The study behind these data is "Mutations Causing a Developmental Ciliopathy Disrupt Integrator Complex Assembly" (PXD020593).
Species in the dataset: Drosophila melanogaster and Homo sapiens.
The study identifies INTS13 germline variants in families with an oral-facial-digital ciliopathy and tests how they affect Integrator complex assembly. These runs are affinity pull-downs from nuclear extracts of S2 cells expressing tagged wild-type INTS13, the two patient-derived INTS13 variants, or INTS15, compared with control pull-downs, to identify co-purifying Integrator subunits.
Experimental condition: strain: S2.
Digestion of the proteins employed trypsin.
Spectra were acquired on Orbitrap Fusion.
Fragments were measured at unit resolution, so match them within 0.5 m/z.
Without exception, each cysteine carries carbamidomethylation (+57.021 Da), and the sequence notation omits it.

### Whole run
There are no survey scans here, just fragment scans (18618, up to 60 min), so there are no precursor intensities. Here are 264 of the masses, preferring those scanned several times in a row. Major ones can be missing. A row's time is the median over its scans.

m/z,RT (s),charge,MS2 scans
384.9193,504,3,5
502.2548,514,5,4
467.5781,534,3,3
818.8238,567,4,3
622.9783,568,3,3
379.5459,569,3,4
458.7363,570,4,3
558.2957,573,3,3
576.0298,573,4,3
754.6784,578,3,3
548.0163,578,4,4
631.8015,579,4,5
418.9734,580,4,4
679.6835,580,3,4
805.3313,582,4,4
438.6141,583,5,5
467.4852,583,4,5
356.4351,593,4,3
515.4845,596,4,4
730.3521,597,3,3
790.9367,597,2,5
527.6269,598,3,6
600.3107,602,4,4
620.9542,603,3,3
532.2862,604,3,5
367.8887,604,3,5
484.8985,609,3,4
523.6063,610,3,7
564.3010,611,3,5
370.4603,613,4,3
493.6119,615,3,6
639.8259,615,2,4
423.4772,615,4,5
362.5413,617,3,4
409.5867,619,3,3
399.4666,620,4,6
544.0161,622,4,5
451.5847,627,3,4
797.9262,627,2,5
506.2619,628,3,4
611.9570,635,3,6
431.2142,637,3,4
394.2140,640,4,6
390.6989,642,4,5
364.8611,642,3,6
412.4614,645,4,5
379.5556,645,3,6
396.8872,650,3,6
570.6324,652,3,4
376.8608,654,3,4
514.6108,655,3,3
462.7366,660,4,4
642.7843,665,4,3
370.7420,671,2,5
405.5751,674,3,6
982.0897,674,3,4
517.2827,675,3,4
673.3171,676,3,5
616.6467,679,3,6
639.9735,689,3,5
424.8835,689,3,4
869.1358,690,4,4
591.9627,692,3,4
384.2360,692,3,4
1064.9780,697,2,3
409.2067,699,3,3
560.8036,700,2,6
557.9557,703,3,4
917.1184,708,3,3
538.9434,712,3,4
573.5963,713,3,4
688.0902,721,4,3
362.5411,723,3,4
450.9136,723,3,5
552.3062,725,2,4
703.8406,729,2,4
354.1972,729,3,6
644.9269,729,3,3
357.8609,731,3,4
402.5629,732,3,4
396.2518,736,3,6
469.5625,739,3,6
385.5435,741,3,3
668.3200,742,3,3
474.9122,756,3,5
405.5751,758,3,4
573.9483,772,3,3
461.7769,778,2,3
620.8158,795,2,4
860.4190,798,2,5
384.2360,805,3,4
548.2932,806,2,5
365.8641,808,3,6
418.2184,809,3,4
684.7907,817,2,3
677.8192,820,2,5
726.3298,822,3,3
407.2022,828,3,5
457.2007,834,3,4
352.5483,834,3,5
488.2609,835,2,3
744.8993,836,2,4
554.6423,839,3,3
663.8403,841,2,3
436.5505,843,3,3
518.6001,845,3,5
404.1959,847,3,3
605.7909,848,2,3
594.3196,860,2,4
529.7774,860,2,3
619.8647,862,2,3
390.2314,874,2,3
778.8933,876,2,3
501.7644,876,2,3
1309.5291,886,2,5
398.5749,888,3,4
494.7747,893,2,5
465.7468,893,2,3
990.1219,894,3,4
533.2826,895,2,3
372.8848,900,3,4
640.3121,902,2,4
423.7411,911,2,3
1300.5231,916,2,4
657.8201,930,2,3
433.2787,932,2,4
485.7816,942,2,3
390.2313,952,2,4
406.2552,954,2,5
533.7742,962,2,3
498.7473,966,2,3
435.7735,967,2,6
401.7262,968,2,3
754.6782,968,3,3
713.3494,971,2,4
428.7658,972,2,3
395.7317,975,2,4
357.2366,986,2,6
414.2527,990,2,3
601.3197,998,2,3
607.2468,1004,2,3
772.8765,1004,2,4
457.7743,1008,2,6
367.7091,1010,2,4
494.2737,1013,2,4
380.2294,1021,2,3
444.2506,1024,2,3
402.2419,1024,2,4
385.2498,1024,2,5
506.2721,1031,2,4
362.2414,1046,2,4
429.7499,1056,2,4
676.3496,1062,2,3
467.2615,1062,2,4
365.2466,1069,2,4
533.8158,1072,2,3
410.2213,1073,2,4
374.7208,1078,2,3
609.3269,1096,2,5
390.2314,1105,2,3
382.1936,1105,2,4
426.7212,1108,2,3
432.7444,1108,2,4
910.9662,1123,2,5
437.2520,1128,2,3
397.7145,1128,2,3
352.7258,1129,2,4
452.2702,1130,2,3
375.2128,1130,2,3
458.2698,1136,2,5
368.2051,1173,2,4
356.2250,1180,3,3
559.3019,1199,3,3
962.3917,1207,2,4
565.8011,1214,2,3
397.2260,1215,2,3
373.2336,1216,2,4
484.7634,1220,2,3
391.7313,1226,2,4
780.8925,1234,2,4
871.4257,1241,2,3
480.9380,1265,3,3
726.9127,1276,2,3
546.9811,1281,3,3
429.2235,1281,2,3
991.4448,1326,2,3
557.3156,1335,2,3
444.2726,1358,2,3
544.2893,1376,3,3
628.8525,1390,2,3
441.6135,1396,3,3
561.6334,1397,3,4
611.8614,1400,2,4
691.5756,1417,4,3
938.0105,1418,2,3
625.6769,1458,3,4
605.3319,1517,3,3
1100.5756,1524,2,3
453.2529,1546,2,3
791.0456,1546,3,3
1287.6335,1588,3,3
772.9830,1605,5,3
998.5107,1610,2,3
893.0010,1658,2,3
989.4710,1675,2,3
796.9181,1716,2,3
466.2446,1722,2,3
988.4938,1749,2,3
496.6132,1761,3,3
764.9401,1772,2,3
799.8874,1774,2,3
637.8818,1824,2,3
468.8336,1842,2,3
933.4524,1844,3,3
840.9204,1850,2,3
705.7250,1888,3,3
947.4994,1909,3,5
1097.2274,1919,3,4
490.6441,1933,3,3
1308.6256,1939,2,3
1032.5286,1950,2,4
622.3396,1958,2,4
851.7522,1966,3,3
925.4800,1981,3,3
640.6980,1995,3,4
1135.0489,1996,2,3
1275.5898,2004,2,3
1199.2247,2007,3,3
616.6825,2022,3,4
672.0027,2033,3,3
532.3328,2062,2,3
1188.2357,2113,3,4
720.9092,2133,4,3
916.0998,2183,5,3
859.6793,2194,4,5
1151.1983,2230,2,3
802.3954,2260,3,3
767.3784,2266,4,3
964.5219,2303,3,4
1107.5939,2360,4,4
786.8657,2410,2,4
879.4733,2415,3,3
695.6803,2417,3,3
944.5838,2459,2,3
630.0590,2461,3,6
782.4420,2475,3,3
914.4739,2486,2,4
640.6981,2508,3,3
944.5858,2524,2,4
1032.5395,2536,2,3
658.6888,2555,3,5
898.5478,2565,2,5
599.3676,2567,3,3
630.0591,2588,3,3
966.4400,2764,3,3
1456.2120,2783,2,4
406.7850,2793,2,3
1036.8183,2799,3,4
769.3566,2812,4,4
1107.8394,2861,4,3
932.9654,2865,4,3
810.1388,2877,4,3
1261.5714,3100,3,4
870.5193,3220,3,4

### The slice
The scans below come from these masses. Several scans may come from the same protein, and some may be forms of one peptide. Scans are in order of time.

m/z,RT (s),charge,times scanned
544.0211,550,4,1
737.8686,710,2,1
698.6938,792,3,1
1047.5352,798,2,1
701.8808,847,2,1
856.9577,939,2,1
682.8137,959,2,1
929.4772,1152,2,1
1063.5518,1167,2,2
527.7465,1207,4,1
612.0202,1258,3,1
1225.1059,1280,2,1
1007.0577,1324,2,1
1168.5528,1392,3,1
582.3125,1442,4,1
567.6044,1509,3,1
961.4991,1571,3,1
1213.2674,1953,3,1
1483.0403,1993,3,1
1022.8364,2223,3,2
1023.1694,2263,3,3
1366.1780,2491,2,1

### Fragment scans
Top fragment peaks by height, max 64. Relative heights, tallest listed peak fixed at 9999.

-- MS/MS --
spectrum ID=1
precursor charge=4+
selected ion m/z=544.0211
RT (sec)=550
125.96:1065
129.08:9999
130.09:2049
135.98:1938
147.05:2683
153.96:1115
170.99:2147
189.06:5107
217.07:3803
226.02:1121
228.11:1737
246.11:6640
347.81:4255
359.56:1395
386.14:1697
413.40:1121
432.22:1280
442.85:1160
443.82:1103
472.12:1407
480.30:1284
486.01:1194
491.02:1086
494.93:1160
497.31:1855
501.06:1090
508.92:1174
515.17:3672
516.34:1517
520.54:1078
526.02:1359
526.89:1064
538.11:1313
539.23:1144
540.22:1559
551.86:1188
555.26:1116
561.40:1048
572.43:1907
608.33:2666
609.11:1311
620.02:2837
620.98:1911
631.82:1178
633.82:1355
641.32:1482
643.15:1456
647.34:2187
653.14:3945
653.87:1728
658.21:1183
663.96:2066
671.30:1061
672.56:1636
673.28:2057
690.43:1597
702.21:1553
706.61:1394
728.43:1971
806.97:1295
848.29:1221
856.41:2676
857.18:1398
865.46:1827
Best match: SEVKQEQEAEEDKKPGDVK (prob. 0.99)
Assigned peaks:
  129.08 y(1)-H2O
  147.05 y(1)
  189.06 a(2)
  217.07 b(2)
  228.11 y(2)-H2O
  246.11 y(2)
  515.17 y(5) or b(9) 2+
  555.26 b(5)-NH3
  608.33 y(11) 2+
  653.14 y(17) 3+
  673.28 a(6) or y(12) 2+
  702.21 b(12) 2+
  865.46 y(15) 2+

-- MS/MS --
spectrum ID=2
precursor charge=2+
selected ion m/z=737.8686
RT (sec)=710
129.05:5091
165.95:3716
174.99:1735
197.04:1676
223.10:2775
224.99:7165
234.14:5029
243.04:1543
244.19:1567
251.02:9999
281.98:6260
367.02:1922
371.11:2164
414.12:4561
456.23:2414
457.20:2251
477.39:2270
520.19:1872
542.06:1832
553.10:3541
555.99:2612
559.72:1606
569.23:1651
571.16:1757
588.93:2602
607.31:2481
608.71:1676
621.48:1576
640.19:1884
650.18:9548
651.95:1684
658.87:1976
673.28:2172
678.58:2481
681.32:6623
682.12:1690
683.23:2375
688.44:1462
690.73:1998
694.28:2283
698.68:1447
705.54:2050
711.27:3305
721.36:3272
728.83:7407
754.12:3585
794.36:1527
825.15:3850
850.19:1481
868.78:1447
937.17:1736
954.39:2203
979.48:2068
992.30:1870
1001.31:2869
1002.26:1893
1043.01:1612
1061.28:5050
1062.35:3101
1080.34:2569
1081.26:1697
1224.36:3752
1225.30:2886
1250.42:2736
Best match: SHGLTEEAPPPPSR (prob. 0.99)
Assigned peaks:
  174.99 y(1)
  197.04 a(2)
  224.99 b(2)
  281.98 b(3)
  367.02 a(4)
  456.23 y(4)
  553.10 y(5)
  607.31 b(12) 2+
  650.18 y(6)
  694.28 y(13) 2+
  721.36 y(7)
  728.83 precursor-H2O 2+
  754.12 b(7)
  825.15 b(8)
  850.19 y(8)
  1001.31 b(10)-H2O
  1002.26 b(10)-H2O M+1
  1080.34 y(10)
  1081.26 y(10) M+1
  1250.42 y(12)

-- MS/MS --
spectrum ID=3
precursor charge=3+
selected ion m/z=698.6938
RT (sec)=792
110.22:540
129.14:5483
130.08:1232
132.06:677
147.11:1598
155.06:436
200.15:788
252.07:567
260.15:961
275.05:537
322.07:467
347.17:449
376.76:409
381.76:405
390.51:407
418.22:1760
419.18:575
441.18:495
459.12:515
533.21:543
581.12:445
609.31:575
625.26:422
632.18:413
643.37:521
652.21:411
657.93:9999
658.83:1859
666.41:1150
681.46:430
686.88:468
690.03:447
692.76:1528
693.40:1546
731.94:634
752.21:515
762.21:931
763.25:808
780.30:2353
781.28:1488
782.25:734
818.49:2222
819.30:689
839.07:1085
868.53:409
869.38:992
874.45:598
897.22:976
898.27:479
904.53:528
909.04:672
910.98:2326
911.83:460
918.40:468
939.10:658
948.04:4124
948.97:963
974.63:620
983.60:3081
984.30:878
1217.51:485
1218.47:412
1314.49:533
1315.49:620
Best match: KASATPSHPPTQQMVDASIK (prob. 0.99)
Assigned peaks:
  129.14 y(1)-H2O
  147.11 y(1)
  200.15 b(2)
  260.15 y(2)
  347.17 y(3)
  418.22 y(4)
  419.18 y(4) M+1
  441.18 b(5)-H2O
  459.12 b(5)
  533.21 y(5)
  609.31 y(11) 2+
  625.26 b(7)-H2O
  643.37 b(7)
  657.93 y(12) 2+
  666.41 b(13) 2+
  692.76 precursor-H2O 3+
  731.94 b(14) 2+
  780.30 b(8)
  818.49 y(15) 2+
  839.07 b(16) 2+
  869.38 y(16) 2+
  904.53 y(17) 2+
  909.04 b(18)-H2O 2+
  948.04 y(18) 2+
  983.60 y(19) 2+
  1217.51 y(11)
  1218.47 y(11) M+1

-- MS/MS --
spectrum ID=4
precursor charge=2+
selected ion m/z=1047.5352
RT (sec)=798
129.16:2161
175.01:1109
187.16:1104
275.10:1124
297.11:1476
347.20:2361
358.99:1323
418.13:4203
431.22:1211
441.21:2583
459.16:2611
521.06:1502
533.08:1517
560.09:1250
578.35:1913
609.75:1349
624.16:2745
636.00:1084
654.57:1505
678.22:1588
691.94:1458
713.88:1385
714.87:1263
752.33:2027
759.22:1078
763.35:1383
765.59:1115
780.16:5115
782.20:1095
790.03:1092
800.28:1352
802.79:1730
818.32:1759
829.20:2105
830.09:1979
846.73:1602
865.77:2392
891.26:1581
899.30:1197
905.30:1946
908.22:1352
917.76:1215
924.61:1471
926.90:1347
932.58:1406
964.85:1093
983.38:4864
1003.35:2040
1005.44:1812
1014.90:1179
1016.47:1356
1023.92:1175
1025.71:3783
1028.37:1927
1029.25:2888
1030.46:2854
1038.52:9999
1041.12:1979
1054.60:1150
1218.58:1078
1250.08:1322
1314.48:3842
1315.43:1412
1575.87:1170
Same neutral mass as scan 3, in a different charge state and at about the same time. The peaks in common include scan 3's b(5), b(8), y(3), y(4), y(5), y(15) 2+ and y(19) 2+.
Best match: KASATPSHPPTQQMVDASIK (prob. 0.99)
Assigned peaks:
  347.20 y(3)
  418.13 y(4)
  431.22 a(5)
  441.21 b(5)-H2O
  459.16 b(5)
  533.08 y(5)
  752.33 a(8)
  763.35 y(7) or b(8)-NH3
  780.16 b(8)
  818.32 y(15) 2+
  891.26 y(8)
  983.38 y(19) 2+
  1038.52 precursor-H2O 2+
  1314.48 y(12)
  1315.43 y(12) M+1

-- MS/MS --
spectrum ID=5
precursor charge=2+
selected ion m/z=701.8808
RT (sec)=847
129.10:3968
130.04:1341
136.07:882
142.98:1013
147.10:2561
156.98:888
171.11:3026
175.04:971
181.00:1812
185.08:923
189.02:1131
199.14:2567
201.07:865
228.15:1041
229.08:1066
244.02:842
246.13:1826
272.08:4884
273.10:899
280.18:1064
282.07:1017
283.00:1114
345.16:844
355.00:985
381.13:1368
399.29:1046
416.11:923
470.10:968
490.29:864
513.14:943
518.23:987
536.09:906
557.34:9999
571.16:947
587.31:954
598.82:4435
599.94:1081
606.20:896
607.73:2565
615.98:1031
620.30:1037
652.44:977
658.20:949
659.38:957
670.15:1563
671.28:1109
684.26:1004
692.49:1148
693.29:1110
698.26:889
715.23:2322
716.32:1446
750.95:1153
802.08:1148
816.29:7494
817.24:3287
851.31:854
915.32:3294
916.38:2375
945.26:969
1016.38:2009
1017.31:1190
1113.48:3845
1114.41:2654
Best match: TSTPTVTGQNAVVK (prob. 0.99)
Assigned peaks:
  129.10 y(1)-H2O
  147.10 y(1)
  189.02 b(2)
  246.13 y(2)
  272.08 b(3)-H2O
  345.16 y(3)
  416.11 y(4)
  470.10 b(5)-H2O
  513.14 y(5)-NH3
  557.34 y(11) 2+
  598.82 y(12)-H2O 2+
  607.73 y(12) 2+
  658.20 y(6)
  670.15 b(7)-H2O
  698.26 y(7)-NH3
  715.23 y(7)
  816.29 y(8)
  817.24 y(8) M+1
  915.32 y(9)
  916.38 y(9) M+1
  1016.38 y(10)
  1017.31 y(10) M+1
  1113.48 y(11)
  1114.41 y(11) M+1

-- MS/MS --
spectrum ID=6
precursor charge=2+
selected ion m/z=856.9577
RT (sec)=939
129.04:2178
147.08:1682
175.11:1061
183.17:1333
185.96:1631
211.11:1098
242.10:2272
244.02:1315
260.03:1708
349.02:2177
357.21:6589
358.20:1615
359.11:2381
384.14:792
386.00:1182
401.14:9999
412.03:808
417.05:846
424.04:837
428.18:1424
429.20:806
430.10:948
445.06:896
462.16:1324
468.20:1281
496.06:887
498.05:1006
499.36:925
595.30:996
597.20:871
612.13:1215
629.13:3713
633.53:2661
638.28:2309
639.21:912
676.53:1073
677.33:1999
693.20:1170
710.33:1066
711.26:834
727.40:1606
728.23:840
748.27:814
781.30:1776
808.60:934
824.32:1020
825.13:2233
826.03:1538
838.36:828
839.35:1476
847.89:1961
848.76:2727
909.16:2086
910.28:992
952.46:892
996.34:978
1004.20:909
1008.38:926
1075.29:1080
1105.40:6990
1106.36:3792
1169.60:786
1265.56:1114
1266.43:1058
Best match: TSATSPTDKDAPLAPLK (prob. 0.99)
Assigned peaks:
  129.04 y(1)-H2O
  147.08 y(1)
  242.10 y(2)-H2O or b(3)-H2O
  260.03 b(3) or y(2)
  357.21 y(3)
  358.20 y(3) M+1
  428.18 y(4)
  430.10 b(5)-H2O
  633.53 y(12) 2+
  638.28 y(6)
  639.21 y(6) M+1
  727.40 y(14) 2+ or b(15) 2+
  824.32 y(8)
  847.89 precursor-H2O 2+
  952.46 y(9)
  1075.29 b(11)
  1265.56 y(12)
  1266.43 y(12) M+1

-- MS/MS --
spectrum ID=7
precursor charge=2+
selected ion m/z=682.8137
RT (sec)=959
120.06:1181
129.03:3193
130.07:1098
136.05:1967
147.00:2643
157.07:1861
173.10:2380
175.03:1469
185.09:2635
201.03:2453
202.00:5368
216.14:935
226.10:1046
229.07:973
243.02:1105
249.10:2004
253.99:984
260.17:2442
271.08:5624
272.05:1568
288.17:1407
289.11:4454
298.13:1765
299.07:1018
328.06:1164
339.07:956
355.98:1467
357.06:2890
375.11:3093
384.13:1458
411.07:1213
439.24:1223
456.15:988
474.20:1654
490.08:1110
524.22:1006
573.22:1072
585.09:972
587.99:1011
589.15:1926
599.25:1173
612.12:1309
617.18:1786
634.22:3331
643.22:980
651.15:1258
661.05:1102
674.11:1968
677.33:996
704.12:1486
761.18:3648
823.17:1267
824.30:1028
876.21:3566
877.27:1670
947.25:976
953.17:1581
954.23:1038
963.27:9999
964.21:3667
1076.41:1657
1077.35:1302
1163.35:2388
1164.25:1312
Best match: SNSLSDGDDVDLK (prob. 0.99)
Assigned peaks:
  129.03 y(1)-H2O
  147.00 y(1)
  202.00 b(2)
  243.02 y(2)-NH3
  260.17 y(2)
  271.08 b(3)-H2O
  289.11 b(3)
  357.06 y(3)-H2O
  375.11 y(3)
  384.13 b(4)-H2O
  456.15 y(4)-H2O
  474.20 y(4)
  589.15 y(5)
  643.22 b(7)-H2O
  661.05 b(7)
  704.12 y(6)
  761.18 y(7)
  876.21 y(8)
  877.27 y(8) M+1
  963.27 y(9)
  964.21 y(9) M+1
  1076.41 y(10)
  1077.35 y(10) M+1
  1163.35 y(11)
  1164.25 y(11) M+1

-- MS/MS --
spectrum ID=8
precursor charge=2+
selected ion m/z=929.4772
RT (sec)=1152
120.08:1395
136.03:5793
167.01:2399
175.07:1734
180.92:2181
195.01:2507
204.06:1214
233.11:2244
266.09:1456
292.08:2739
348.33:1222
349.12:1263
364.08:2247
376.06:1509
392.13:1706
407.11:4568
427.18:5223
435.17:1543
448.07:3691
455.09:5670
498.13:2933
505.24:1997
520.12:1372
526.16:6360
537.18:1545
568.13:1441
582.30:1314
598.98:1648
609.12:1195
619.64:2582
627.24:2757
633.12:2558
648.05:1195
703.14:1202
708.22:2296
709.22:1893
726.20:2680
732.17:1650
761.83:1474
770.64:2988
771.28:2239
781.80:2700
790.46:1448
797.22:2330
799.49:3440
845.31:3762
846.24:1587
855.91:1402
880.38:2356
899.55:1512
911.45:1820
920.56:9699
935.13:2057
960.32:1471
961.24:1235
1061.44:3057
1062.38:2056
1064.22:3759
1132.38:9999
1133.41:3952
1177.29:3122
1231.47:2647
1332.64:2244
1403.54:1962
Best match: FIGHATVATDLVQESNR (prob. 0.99)
Assigned peaks:
  175.07 y(1)
  233.11 a(2)
  376.06 y(3)
  427.18 a(4)
  455.09 b(4)
  498.13 a(5)
  505.24 y(4)
  526.16 b(5)
  609.12 b(6)-H2O
  627.24 b(6)
  633.12 y(5)
  708.22 b(7)-H2O
  726.20 b(7)
  732.17 y(6)
  797.22 b(8)
  799.49 y(15) 2+
  845.31 y(7)
  846.24 y(7) M+1
  855.91 y(16) 2+
  880.38 b(9)-H2O
  920.56 precursor-H2O 2+
  960.32 y(8)
  1061.44 y(9)
  1062.38 y(9) M+1
  1132.38 y(10)
  1133.41 y(10) M+1
  1231.47 y(11)
  1332.64 y(12)
  1403.54 y(13)

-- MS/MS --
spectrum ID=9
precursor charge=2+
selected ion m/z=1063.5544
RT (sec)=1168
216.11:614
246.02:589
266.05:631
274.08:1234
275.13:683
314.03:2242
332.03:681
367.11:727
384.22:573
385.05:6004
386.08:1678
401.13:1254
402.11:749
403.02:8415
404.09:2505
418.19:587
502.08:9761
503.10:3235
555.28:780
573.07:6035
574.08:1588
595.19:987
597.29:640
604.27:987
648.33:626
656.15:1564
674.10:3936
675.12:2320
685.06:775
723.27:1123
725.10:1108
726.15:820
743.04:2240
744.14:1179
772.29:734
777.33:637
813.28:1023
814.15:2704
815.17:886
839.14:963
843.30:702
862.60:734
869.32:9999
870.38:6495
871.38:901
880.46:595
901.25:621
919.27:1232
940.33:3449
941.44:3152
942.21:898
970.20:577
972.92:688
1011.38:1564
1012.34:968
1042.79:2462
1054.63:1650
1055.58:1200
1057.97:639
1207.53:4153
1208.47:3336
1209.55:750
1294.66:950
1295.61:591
Best match: [Acetyl]-SDSAVATSASPVAAPPATVEKK (prob. 0.99)
Assigned peaks:
  314.03 b(3)-H2O
  332.03 b(3)
  385.05 b(4)-H2O
  403.02 b(4)
  404.09 y(3)
  502.08 b(5)
  573.07 b(6)
  574.08 b(6) M+1
  595.19 y(12)-H2O 2+
  604.27 y(5)
  656.15 b(7)-H2O
  674.10 b(7)
  743.04 b(8)-H2O
  744.14 b(8)-H2O M+1
  772.29 y(7)
  777.33 y(16) 2+
  813.28 y(17) 2+
  814.15 b(9)-H2O
  815.17 b(9)-H2O M+1
  862.60 y(18) 2+
  869.32 y(8)
  870.38 y(8) M+1
  901.25 b(10)-H2O
  919.27 b(10)
  940.33 y(9)
  1011.38 y(10)
  1012.34 y(10) M+1
  1054.63 precursor-H2O 2+
  1207.53 y(12)
  1208.47 y(12) M+1
  1294.66 y(13)
  1295.61 y(13) M+1

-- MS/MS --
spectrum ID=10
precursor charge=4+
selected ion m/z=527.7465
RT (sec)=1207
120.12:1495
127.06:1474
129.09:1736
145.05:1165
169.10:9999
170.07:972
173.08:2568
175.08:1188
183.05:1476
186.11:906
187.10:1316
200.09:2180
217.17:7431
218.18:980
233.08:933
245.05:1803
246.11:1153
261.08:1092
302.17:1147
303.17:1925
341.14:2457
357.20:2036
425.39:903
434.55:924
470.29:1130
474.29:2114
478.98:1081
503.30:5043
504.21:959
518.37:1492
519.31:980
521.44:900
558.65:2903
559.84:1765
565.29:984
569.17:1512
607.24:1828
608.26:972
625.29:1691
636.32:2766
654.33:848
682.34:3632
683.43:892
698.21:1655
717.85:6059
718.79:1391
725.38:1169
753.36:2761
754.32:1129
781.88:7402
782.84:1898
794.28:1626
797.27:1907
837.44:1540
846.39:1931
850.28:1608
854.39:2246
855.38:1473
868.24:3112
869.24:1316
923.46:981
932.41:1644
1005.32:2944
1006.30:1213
Best match: LMGDEGAANMIHAVEHEQR (prob. 0.99)
Assigned peaks:
  175.08 y(1)
  217.17 a(2)
  245.05 b(2)
  302.17 b(3) or b(6) 2+
  303.17 y(2)
  503.30 y(8) 2+
  569.17 y(4)
  625.29 y(10) 2+
  682.34 y(11) 2+
  698.21 y(5)
  717.85 y(12) 2+
  753.36 y(13) 2+
  781.88 y(14) 2+
  797.27 y(6)
  846.39 y(15) 2+
  850.28 y(7)-H2O
  868.24 y(7)
  869.24 y(7) M+1
  932.41 y(17) 2+
  1005.32 y(8)
  1006.30 y(8) M+1

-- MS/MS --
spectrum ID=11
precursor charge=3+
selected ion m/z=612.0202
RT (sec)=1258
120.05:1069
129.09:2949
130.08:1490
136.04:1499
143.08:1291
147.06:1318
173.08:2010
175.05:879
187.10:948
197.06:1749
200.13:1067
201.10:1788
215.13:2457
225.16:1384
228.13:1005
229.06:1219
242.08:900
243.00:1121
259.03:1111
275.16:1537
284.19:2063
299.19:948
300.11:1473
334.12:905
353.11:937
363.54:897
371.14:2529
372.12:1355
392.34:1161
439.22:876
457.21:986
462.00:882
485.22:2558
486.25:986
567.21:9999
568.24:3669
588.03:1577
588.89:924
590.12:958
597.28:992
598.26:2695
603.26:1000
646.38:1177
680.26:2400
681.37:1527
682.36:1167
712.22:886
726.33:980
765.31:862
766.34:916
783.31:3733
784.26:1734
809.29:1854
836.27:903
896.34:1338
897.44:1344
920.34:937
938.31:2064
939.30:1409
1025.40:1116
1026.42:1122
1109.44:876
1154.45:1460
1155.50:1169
Best match: KGSVIIQGLEEIPVHSK (prob. 0.99)
Assigned peaks:
  147.06 y(1)
  243.00 b(5) 2+
  284.19 y(5) 2+
  363.54 b(7) 2+
  371.14 y(3)
  392.34 b(8) 2+
  457.21 a(5)
  485.22 b(5)
  486.25 b(5) M+1
  567.21 y(5)
  568.24 y(5) M+1
  598.26 b(6)
  680.26 y(6)
  726.33 b(7)
  765.31 b(8)-H2O
  783.31 b(8)
  784.26 b(8) M+1
  809.29 y(7)
  896.34 b(9)
  938.31 y(8)
  939.30 y(8) M+1
  1025.40 b(10)
  1154.45 b(11)
  1155.50 b(11) M+1

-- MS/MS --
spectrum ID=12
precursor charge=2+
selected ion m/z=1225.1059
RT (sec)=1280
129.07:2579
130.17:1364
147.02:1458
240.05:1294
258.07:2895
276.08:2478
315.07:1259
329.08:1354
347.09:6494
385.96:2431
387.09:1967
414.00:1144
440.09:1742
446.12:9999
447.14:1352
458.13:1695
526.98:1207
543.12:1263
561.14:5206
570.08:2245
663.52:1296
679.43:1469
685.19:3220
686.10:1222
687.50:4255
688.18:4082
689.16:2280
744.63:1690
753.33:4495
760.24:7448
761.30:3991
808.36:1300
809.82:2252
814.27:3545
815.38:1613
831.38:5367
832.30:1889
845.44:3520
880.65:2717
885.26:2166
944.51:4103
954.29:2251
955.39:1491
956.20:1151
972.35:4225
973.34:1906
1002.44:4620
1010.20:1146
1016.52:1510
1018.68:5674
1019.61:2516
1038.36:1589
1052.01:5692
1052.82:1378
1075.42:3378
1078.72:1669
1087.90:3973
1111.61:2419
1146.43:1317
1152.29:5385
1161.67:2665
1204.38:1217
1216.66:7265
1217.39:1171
Best match: VKADRDEASPYAAMLAAQDVAEK (prob. 0.99)
Assigned peaks:
  129.07 y(1)-H2O
  147.02 y(1)
  258.07 y(2)-H2O
  276.08 y(2)
  329.08 y(3)-H2O
  347.09 y(3)
  414.00 b(4)
  446.12 y(4)
  447.14 y(4) M+1
  543.12 y(5)-H2O
  561.14 y(5)
  570.08 b(5)
  685.19 b(6)
  686.10 b(6) M+1
  753.33 b(14) 2+
  760.24 y(7)
  761.30 y(7) M+1
  814.27 b(7)
  815.38 b(7) M+1
  831.38 y(8)
  832.30 y(8) M+1
  845.44 b(16) 2+
  885.26 b(8)
  944.51 y(9)
  954.29 b(9)-H2O
  972.35 b(9)
  973.34 b(9) M+1
  1002.44 b(19) 2+
  1018.68 y(19) 2+
  1052.01 b(20) 2+
  1075.42 y(10)
  1111.61 y(21) 2+
  1146.43 y(11)
  1217.39 y(12)

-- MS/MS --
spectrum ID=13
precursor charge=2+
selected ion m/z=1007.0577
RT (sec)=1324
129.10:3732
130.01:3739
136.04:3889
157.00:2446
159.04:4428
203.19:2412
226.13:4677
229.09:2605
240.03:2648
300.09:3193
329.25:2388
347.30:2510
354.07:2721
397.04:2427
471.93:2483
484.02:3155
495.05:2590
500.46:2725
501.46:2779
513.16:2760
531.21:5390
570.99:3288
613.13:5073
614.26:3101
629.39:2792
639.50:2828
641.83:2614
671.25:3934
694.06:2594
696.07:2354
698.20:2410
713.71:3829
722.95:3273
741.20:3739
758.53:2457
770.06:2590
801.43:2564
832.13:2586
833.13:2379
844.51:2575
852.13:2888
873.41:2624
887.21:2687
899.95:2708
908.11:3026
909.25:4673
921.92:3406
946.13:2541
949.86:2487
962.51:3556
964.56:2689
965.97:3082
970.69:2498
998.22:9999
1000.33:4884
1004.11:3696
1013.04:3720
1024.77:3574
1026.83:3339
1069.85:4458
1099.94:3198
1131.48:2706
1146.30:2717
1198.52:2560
Best match: KPTSSAVAASPALMAVPSSLK (prob. 0.90)
Assigned peaks:
  129.10 y(1)-H2O
  226.13 b(2)
  347.30 y(3)
  397.04 b(4)-NH3
  513.16 y(5)-H2O
  531.21 y(5)
  671.25 b(7)
  998.22 precursor-H2O 2+

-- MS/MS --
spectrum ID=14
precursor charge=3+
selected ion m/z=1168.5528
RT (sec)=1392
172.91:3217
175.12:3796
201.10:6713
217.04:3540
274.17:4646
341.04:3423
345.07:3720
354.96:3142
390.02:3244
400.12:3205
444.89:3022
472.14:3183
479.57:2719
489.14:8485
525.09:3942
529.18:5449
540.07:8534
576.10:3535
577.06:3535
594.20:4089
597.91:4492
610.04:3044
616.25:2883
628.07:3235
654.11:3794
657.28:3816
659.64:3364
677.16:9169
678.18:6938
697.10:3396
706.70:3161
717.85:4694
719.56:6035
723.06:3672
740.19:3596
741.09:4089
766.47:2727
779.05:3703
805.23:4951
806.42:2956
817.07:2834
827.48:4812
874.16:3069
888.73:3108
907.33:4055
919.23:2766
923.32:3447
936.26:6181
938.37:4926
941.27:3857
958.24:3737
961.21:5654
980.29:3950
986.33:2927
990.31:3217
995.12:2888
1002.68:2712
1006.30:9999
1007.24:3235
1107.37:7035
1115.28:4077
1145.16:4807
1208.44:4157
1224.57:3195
Best match: SILSQSAALSPGGSSGFGSSASGNSTTTSNQTSGSAVR (prob. 0.99)
Assigned peaks:
  172.91 a(2) or y(3) 2+
  175.12 y(1)
  274.17 y(2)
  345.07 y(3)
  479.57 b(10) 2+
  489.14 y(5)
  529.18 b(5)
  576.10 y(6)
  616.25 b(6)
  677.16 y(7)
  805.23 y(8)
  806.42 y(8) M+1
  907.33 y(19) 2+
  919.23 y(9)
  1006.30 y(10)
  1007.24 y(10) M+1
  1107.37 y(11)
  1208.44 y(12)

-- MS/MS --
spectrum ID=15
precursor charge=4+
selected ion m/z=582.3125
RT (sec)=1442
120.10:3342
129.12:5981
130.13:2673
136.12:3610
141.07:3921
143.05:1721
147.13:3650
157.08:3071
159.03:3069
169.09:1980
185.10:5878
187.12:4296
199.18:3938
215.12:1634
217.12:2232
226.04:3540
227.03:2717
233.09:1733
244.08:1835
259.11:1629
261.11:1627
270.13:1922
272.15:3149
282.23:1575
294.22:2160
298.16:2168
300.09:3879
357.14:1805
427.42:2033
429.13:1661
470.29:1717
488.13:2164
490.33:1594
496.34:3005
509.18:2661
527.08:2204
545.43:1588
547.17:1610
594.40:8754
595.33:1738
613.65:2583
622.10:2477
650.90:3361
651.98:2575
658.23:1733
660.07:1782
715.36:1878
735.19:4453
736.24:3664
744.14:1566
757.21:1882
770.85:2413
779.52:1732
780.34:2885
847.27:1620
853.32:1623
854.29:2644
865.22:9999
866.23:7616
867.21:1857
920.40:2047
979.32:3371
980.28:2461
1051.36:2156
Best match: GSVIIQGLEEIPVHSKDDVYK (prob. 0.99)
Assigned peaks:
  129.12 y(1)-H2O
  136.12 Y immonium
  147.13 y(1)
  244.08 b(3)
  357.14 b(4)
  470.29 b(5)
  496.34 y(8) 2+
  594.40 y(10) 2+
  650.90 y(11) 2+
  715.36 y(12) 2+
  757.21 y(20) 3+
  780.34 b(15) 2+ or y(13) 2+
  854.29 y(7)
  865.22 y(15) 2+

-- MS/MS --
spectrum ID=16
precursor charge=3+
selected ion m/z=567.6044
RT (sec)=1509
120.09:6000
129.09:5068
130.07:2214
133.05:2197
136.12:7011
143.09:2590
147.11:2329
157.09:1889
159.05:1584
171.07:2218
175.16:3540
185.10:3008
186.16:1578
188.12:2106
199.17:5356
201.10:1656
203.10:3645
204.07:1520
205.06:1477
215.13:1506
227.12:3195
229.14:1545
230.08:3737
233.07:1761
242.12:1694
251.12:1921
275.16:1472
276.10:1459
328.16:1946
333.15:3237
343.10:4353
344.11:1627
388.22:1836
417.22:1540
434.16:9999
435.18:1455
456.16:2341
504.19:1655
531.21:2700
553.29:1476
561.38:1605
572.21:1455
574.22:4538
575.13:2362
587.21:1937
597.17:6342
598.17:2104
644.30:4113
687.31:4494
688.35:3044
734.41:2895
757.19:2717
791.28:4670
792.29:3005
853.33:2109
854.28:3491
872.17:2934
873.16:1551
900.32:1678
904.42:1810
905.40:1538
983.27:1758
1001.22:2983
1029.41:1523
Best match: unidentified

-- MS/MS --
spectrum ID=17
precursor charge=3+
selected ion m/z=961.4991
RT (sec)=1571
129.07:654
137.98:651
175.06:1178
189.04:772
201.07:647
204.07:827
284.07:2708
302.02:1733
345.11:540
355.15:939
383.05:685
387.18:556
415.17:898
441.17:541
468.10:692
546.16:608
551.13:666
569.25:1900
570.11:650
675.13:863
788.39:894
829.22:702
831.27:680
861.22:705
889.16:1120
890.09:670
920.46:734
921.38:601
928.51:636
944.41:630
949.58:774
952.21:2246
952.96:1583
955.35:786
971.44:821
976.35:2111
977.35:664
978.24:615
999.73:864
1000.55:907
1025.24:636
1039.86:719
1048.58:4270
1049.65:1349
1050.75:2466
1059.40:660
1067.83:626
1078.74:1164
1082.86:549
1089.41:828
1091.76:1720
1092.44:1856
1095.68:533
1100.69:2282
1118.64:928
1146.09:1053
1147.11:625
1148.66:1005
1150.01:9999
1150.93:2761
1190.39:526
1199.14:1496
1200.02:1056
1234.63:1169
Best match: TSIIATISPGHKDIEETLSTLEYAHR (prob. 0.99)
Assigned peaks:
  175.06 y(1)
  189.04 b(2)
  284.07 b(3)-H2O
  302.02 b(3)
  383.05 y(3)
  387.18 a(4)
  415.17 b(4)
  468.10 b(5)-H2O
  546.16 y(4)
  569.25 b(6)-H2O
  570.11 b(6)-H2O M+1
  675.13 y(5)
  788.39 y(6)
  971.44 y(16) 2+
  976.35 y(8)
  977.35 y(8) M+1
  999.73 y(17) 2+
  1048.58 y(18) 2+
  1089.41 y(9)
  1092.44 y(19) 2+
  1148.66 y(20) 2+
  1199.14 y(21) 2+
  1234.63 y(22) 2+

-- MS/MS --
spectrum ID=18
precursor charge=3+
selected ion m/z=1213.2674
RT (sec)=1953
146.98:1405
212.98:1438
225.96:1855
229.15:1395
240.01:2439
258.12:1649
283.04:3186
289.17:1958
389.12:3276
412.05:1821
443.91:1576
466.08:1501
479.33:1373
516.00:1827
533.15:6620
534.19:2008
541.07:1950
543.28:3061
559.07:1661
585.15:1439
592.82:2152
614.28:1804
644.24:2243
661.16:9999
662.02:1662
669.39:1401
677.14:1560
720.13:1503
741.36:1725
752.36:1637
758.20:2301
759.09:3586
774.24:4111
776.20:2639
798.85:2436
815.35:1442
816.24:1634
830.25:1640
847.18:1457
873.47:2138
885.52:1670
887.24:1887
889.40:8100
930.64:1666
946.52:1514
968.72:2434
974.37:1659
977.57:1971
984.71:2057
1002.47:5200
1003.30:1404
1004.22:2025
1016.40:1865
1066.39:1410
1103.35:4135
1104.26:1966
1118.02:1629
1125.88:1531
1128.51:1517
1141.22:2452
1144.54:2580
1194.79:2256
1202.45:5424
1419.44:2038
Best match: KGEFNTVLLTVEGPQFCQGIDCQELIQGSLEK (prob. 0.99)
Assigned peaks:
  146.98 y(1)
  389.12 y(3)
  516.00 y(5)-NH3
  533.15 y(5)
  534.19 y(5) M+1
  559.07 b(5)-NH3
  661.16 y(6)
  662.02 y(6) M+1
  677.14 b(6)
  758.20 b(7)-H2O
  774.24 y(7)
  776.20 b(7)
  887.24 y(8)
  889.40 b(8)
  974.37 a(9)
  1002.47 b(9)
  1003.30 b(9) M+1
  1016.40 y(9)
  1103.35 b(10)
  1104.26 b(10) M+1
  1125.88 y(19) 2+
  1144.54 y(10)
  1202.45 b(11)
  1419.44 y(12)

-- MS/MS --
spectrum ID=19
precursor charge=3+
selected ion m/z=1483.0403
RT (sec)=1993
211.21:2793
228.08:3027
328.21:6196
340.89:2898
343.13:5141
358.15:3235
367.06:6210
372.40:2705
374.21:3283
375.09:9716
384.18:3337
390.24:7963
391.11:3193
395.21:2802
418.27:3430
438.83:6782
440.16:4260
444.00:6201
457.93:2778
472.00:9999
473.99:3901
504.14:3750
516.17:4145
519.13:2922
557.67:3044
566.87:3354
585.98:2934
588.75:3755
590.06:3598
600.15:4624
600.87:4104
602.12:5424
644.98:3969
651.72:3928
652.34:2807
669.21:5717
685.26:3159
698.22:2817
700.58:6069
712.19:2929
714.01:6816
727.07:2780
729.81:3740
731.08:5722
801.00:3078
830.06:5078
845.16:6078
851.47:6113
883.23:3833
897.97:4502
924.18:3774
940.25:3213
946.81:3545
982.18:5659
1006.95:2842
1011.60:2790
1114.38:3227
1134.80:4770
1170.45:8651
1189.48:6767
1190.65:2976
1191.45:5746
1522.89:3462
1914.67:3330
Best match: MQDNLEMIGGSLNLYQDQQAALKEQLSQEMVNSSYVSQR at M+1 (prob. 0.85)
Assigned peaks:
  375.09 b(3)
  390.24 y(3)
  585.98 y(10) 2+
  602.12 b(5)
  652.34 y(5)
  731.08 b(6)
  940.25 y(8)
  1006.95 y(17) 2+
  1134.80 y(20) 2+
  1170.45 y(10)

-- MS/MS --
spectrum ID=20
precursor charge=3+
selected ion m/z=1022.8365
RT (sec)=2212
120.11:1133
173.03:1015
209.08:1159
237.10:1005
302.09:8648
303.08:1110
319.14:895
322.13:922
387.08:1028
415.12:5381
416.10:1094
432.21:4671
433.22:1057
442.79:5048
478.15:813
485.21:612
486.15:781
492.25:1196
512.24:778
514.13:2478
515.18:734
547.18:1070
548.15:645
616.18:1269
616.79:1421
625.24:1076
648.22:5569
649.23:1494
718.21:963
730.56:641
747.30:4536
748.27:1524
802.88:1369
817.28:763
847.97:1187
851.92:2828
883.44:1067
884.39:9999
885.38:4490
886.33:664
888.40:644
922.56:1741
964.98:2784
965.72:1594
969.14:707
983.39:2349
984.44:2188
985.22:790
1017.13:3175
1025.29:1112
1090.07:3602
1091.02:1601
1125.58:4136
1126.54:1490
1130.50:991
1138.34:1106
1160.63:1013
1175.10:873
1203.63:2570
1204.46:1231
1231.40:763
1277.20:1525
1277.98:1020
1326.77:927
Best match: DGEIVFGVAHIYASFNDTFVHVTDLSGR (prob. 0.99)
Assigned peaks:
  120.11 F immonium
  173.03 b(2)
  302.09 b(3)
  319.14 y(3)
  387.08 a(4)
  415.12 b(4)
  416.10 b(4) M+1
  432.21 y(4)
  433.22 y(4) M+1
  442.79 y(8) 2+
  486.15 a(5)
  492.25 y(9) 2+
  514.13 b(5)
  515.18 b(5) M+1
  547.18 y(5)
  616.18 y(11) 2+
  648.22 y(6)
  649.23 y(6) M+1
  718.21 b(7)
  730.56 b(14) 2+
  747.30 y(7)
  748.27 y(7) M+1
  802.88 y(22) 3+
  817.28 b(8)
  847.97 y(15) 2+
  851.92 b(16)-H2O 2+ or y(23) 3+
  883.44 y(16) 2+
  884.39 y(8)
  885.38 y(8) M+1
  888.40 b(9)
  922.56 y(25) 3+
  964.98 y(17) 2+ or b(27) 3+
  965.72 y(26) 3+
  969.14 b(18) 2+
  983.39 y(9)
  1017.13 precursor-H2O 3+
  1025.29 b(10)
  1090.07 y(19) 2+
  1125.58 y(20) 2+
  1130.50 y(10)
  1160.63 b(21) 2+
  1175.10 y(21) 2+
  1203.63 y(22) 2+
  1277.20 y(23) 2+
  1326.77 y(24) 2+

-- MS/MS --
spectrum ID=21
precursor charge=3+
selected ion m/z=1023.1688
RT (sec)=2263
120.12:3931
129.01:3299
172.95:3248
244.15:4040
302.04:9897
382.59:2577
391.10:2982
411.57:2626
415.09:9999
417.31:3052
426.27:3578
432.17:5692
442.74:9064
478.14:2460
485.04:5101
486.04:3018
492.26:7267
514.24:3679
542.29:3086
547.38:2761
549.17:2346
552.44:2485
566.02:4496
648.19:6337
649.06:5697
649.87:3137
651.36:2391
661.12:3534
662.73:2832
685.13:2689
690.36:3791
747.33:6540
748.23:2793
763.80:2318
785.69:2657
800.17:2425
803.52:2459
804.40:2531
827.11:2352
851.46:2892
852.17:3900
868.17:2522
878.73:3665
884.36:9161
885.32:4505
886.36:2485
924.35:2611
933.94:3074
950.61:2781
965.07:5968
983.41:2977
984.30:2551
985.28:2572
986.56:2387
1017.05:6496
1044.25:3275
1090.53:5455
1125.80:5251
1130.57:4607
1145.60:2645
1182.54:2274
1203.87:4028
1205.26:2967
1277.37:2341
Best match: DGEIVFGVAHIYASFNDTFVHVTDLSGR at M+1 (prob. 0.85)
Assigned peaks:
  120.12 F immonium
  172.95 b(2)
  302.04 b(3)
  415.09 b(4)
  432.17 y(4)
  442.74 y(8) 2+
  492.26 y(9) 2+
  514.24 b(5)
  547.38 y(5)
  648.19 y(6)
  651.36 b(12) 2+
  661.12 b(6)
  747.33 y(7)
  748.23 y(7) M+1
  884.36 y(8)
  885.32 y(8) M+1
  965.07 y(17) 2+
  983.41 y(9)
  1017.05 precursor-H2O 3+
  1125.80 y(20) 2+
  1130.57 y(10)
  1203.87 y(22) 2+
  1277.37 y(23) 2+

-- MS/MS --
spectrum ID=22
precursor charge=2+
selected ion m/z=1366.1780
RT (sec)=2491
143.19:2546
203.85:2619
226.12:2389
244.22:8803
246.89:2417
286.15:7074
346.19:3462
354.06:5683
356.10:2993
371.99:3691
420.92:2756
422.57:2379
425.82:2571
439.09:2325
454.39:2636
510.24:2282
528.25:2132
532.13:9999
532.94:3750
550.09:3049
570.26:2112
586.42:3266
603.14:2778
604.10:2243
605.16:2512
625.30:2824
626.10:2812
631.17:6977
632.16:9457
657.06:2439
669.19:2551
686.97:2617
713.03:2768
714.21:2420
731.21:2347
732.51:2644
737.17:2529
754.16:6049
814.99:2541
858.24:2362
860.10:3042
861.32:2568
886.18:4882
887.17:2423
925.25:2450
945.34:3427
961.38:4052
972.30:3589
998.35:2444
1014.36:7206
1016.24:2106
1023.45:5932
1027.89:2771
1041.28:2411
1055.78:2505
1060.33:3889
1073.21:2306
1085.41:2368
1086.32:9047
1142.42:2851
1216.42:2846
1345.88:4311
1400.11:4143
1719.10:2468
Best match: VFVGEVVEEALDVMEAQGESGALQPK (prob. 0.90)
Assigned peaks:
  226.12 y(2)-H2O
  244.22 y(2)
  246.89 b(2)
  346.19 b(3)
  354.06 y(3)-H2O
  371.99 y(3)
  532.13 b(5)
  532.94 b(5) M+1
  603.14 a(6)
  631.17 b(6)
  886.18 y(9)
  887.17 y(9) M+1
  1014.36 y(10)
  1041.28 b(10)-H2O
  1085.41 y(11)

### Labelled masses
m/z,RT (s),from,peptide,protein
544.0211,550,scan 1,SEVKQEQEAEEDKKPGDVK,Mi-2
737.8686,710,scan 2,SHGLTEEAPPPPSR,PNUTS
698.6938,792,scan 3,KASATPSHPPTQQMVDASIK,His1
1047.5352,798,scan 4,KASATPSHPPTQQMVDASIK,His1
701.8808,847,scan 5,TSTPTVTGQNAVVK,Rbf
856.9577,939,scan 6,TSATSPTDKDAPLAPLK,PNUTS
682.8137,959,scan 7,SNSLSDGDDVDLK,Taf11
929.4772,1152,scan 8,FIGHATVATDLVQESNR,Klp61F
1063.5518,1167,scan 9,[Acetyl]-SDSAVATSASPVAAPPATVEKK,His1
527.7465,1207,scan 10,LMGDEGAANMIHAVEHEQR,HIPP1
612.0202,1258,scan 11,KGSVIIQGLEEIPVHSK,Klp61F
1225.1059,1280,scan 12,VKADRDEASPYAAMLAAQDVAEK,RpS14a
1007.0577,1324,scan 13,KPTSSAVAASPALMAVPSSLK,PNUTS
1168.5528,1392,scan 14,SILSQSAALSPGGSSGFGSSASGNSTTTSNQTSGSAVR,REPTOR
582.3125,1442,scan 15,GSVIIQGLEEIPVHSKDDVYK,Klp61F
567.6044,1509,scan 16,no label,-
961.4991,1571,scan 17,TSIIATISPGHKDIEETLSTLEYAHR,Klp61F
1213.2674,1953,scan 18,KGEFNTVLLTVEGPQFCQGIDCQELIQGSLEK,HIPP1
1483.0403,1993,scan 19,MQDNLEMIGGSLNLYQDQQAALKEQLSQEMVNSSYVSQR at M+1,Klp61F
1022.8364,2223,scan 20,DGEIVFGVAHIYASFNDTFVHVTDLSGR,RpS14a
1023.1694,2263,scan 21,DGEIVFGVAHIYASFNDTFVHVTDLSGR at M+1,RpS14a
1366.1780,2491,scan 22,VFVGEVVEEALDVMEAQGESGALQPK,Taf11

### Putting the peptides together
- Scans 2, 6 and 13: 3 peptides of PNUTSDm protein (PNUTS, Q70HU3). These scans cover residues 492-505, 510-530 and 598-614 of its 1135 residues.
- Scans 3, 4 and 9: 2 peptides of Histone H1 (His1, P02255). These scans cover residues 2-23 and 39-58 of its 256 residues.
- Scans 7 and 22: 2 peptides of Transcription initiation factor TFIID subunit 11 (Taf11, P49906). These scans cover residues 12-24 and 143-168 of its 196 residues.
- Scans 8, 11, 15, 17 and 19: 5 peptides of Kinesin-like protein Klp61F (Klp61F, P46863). These scans cover residues 187-208, 327-352, 542-580 and 880-896 of its 1066 residues.
- Scans 10 and 18: 2 peptides of FI23914p1 (HIPP1, Q9VPB0). These scans cover residues 491-509 and 713-744 of its 926 residues.
- Scans 12, 20 and 21: 2 peptides of Small ribosomal subunit protein uS11A (RpS14a, C0HKA0). These scans cover residues 23-50 and 62-84 of its 151 residues.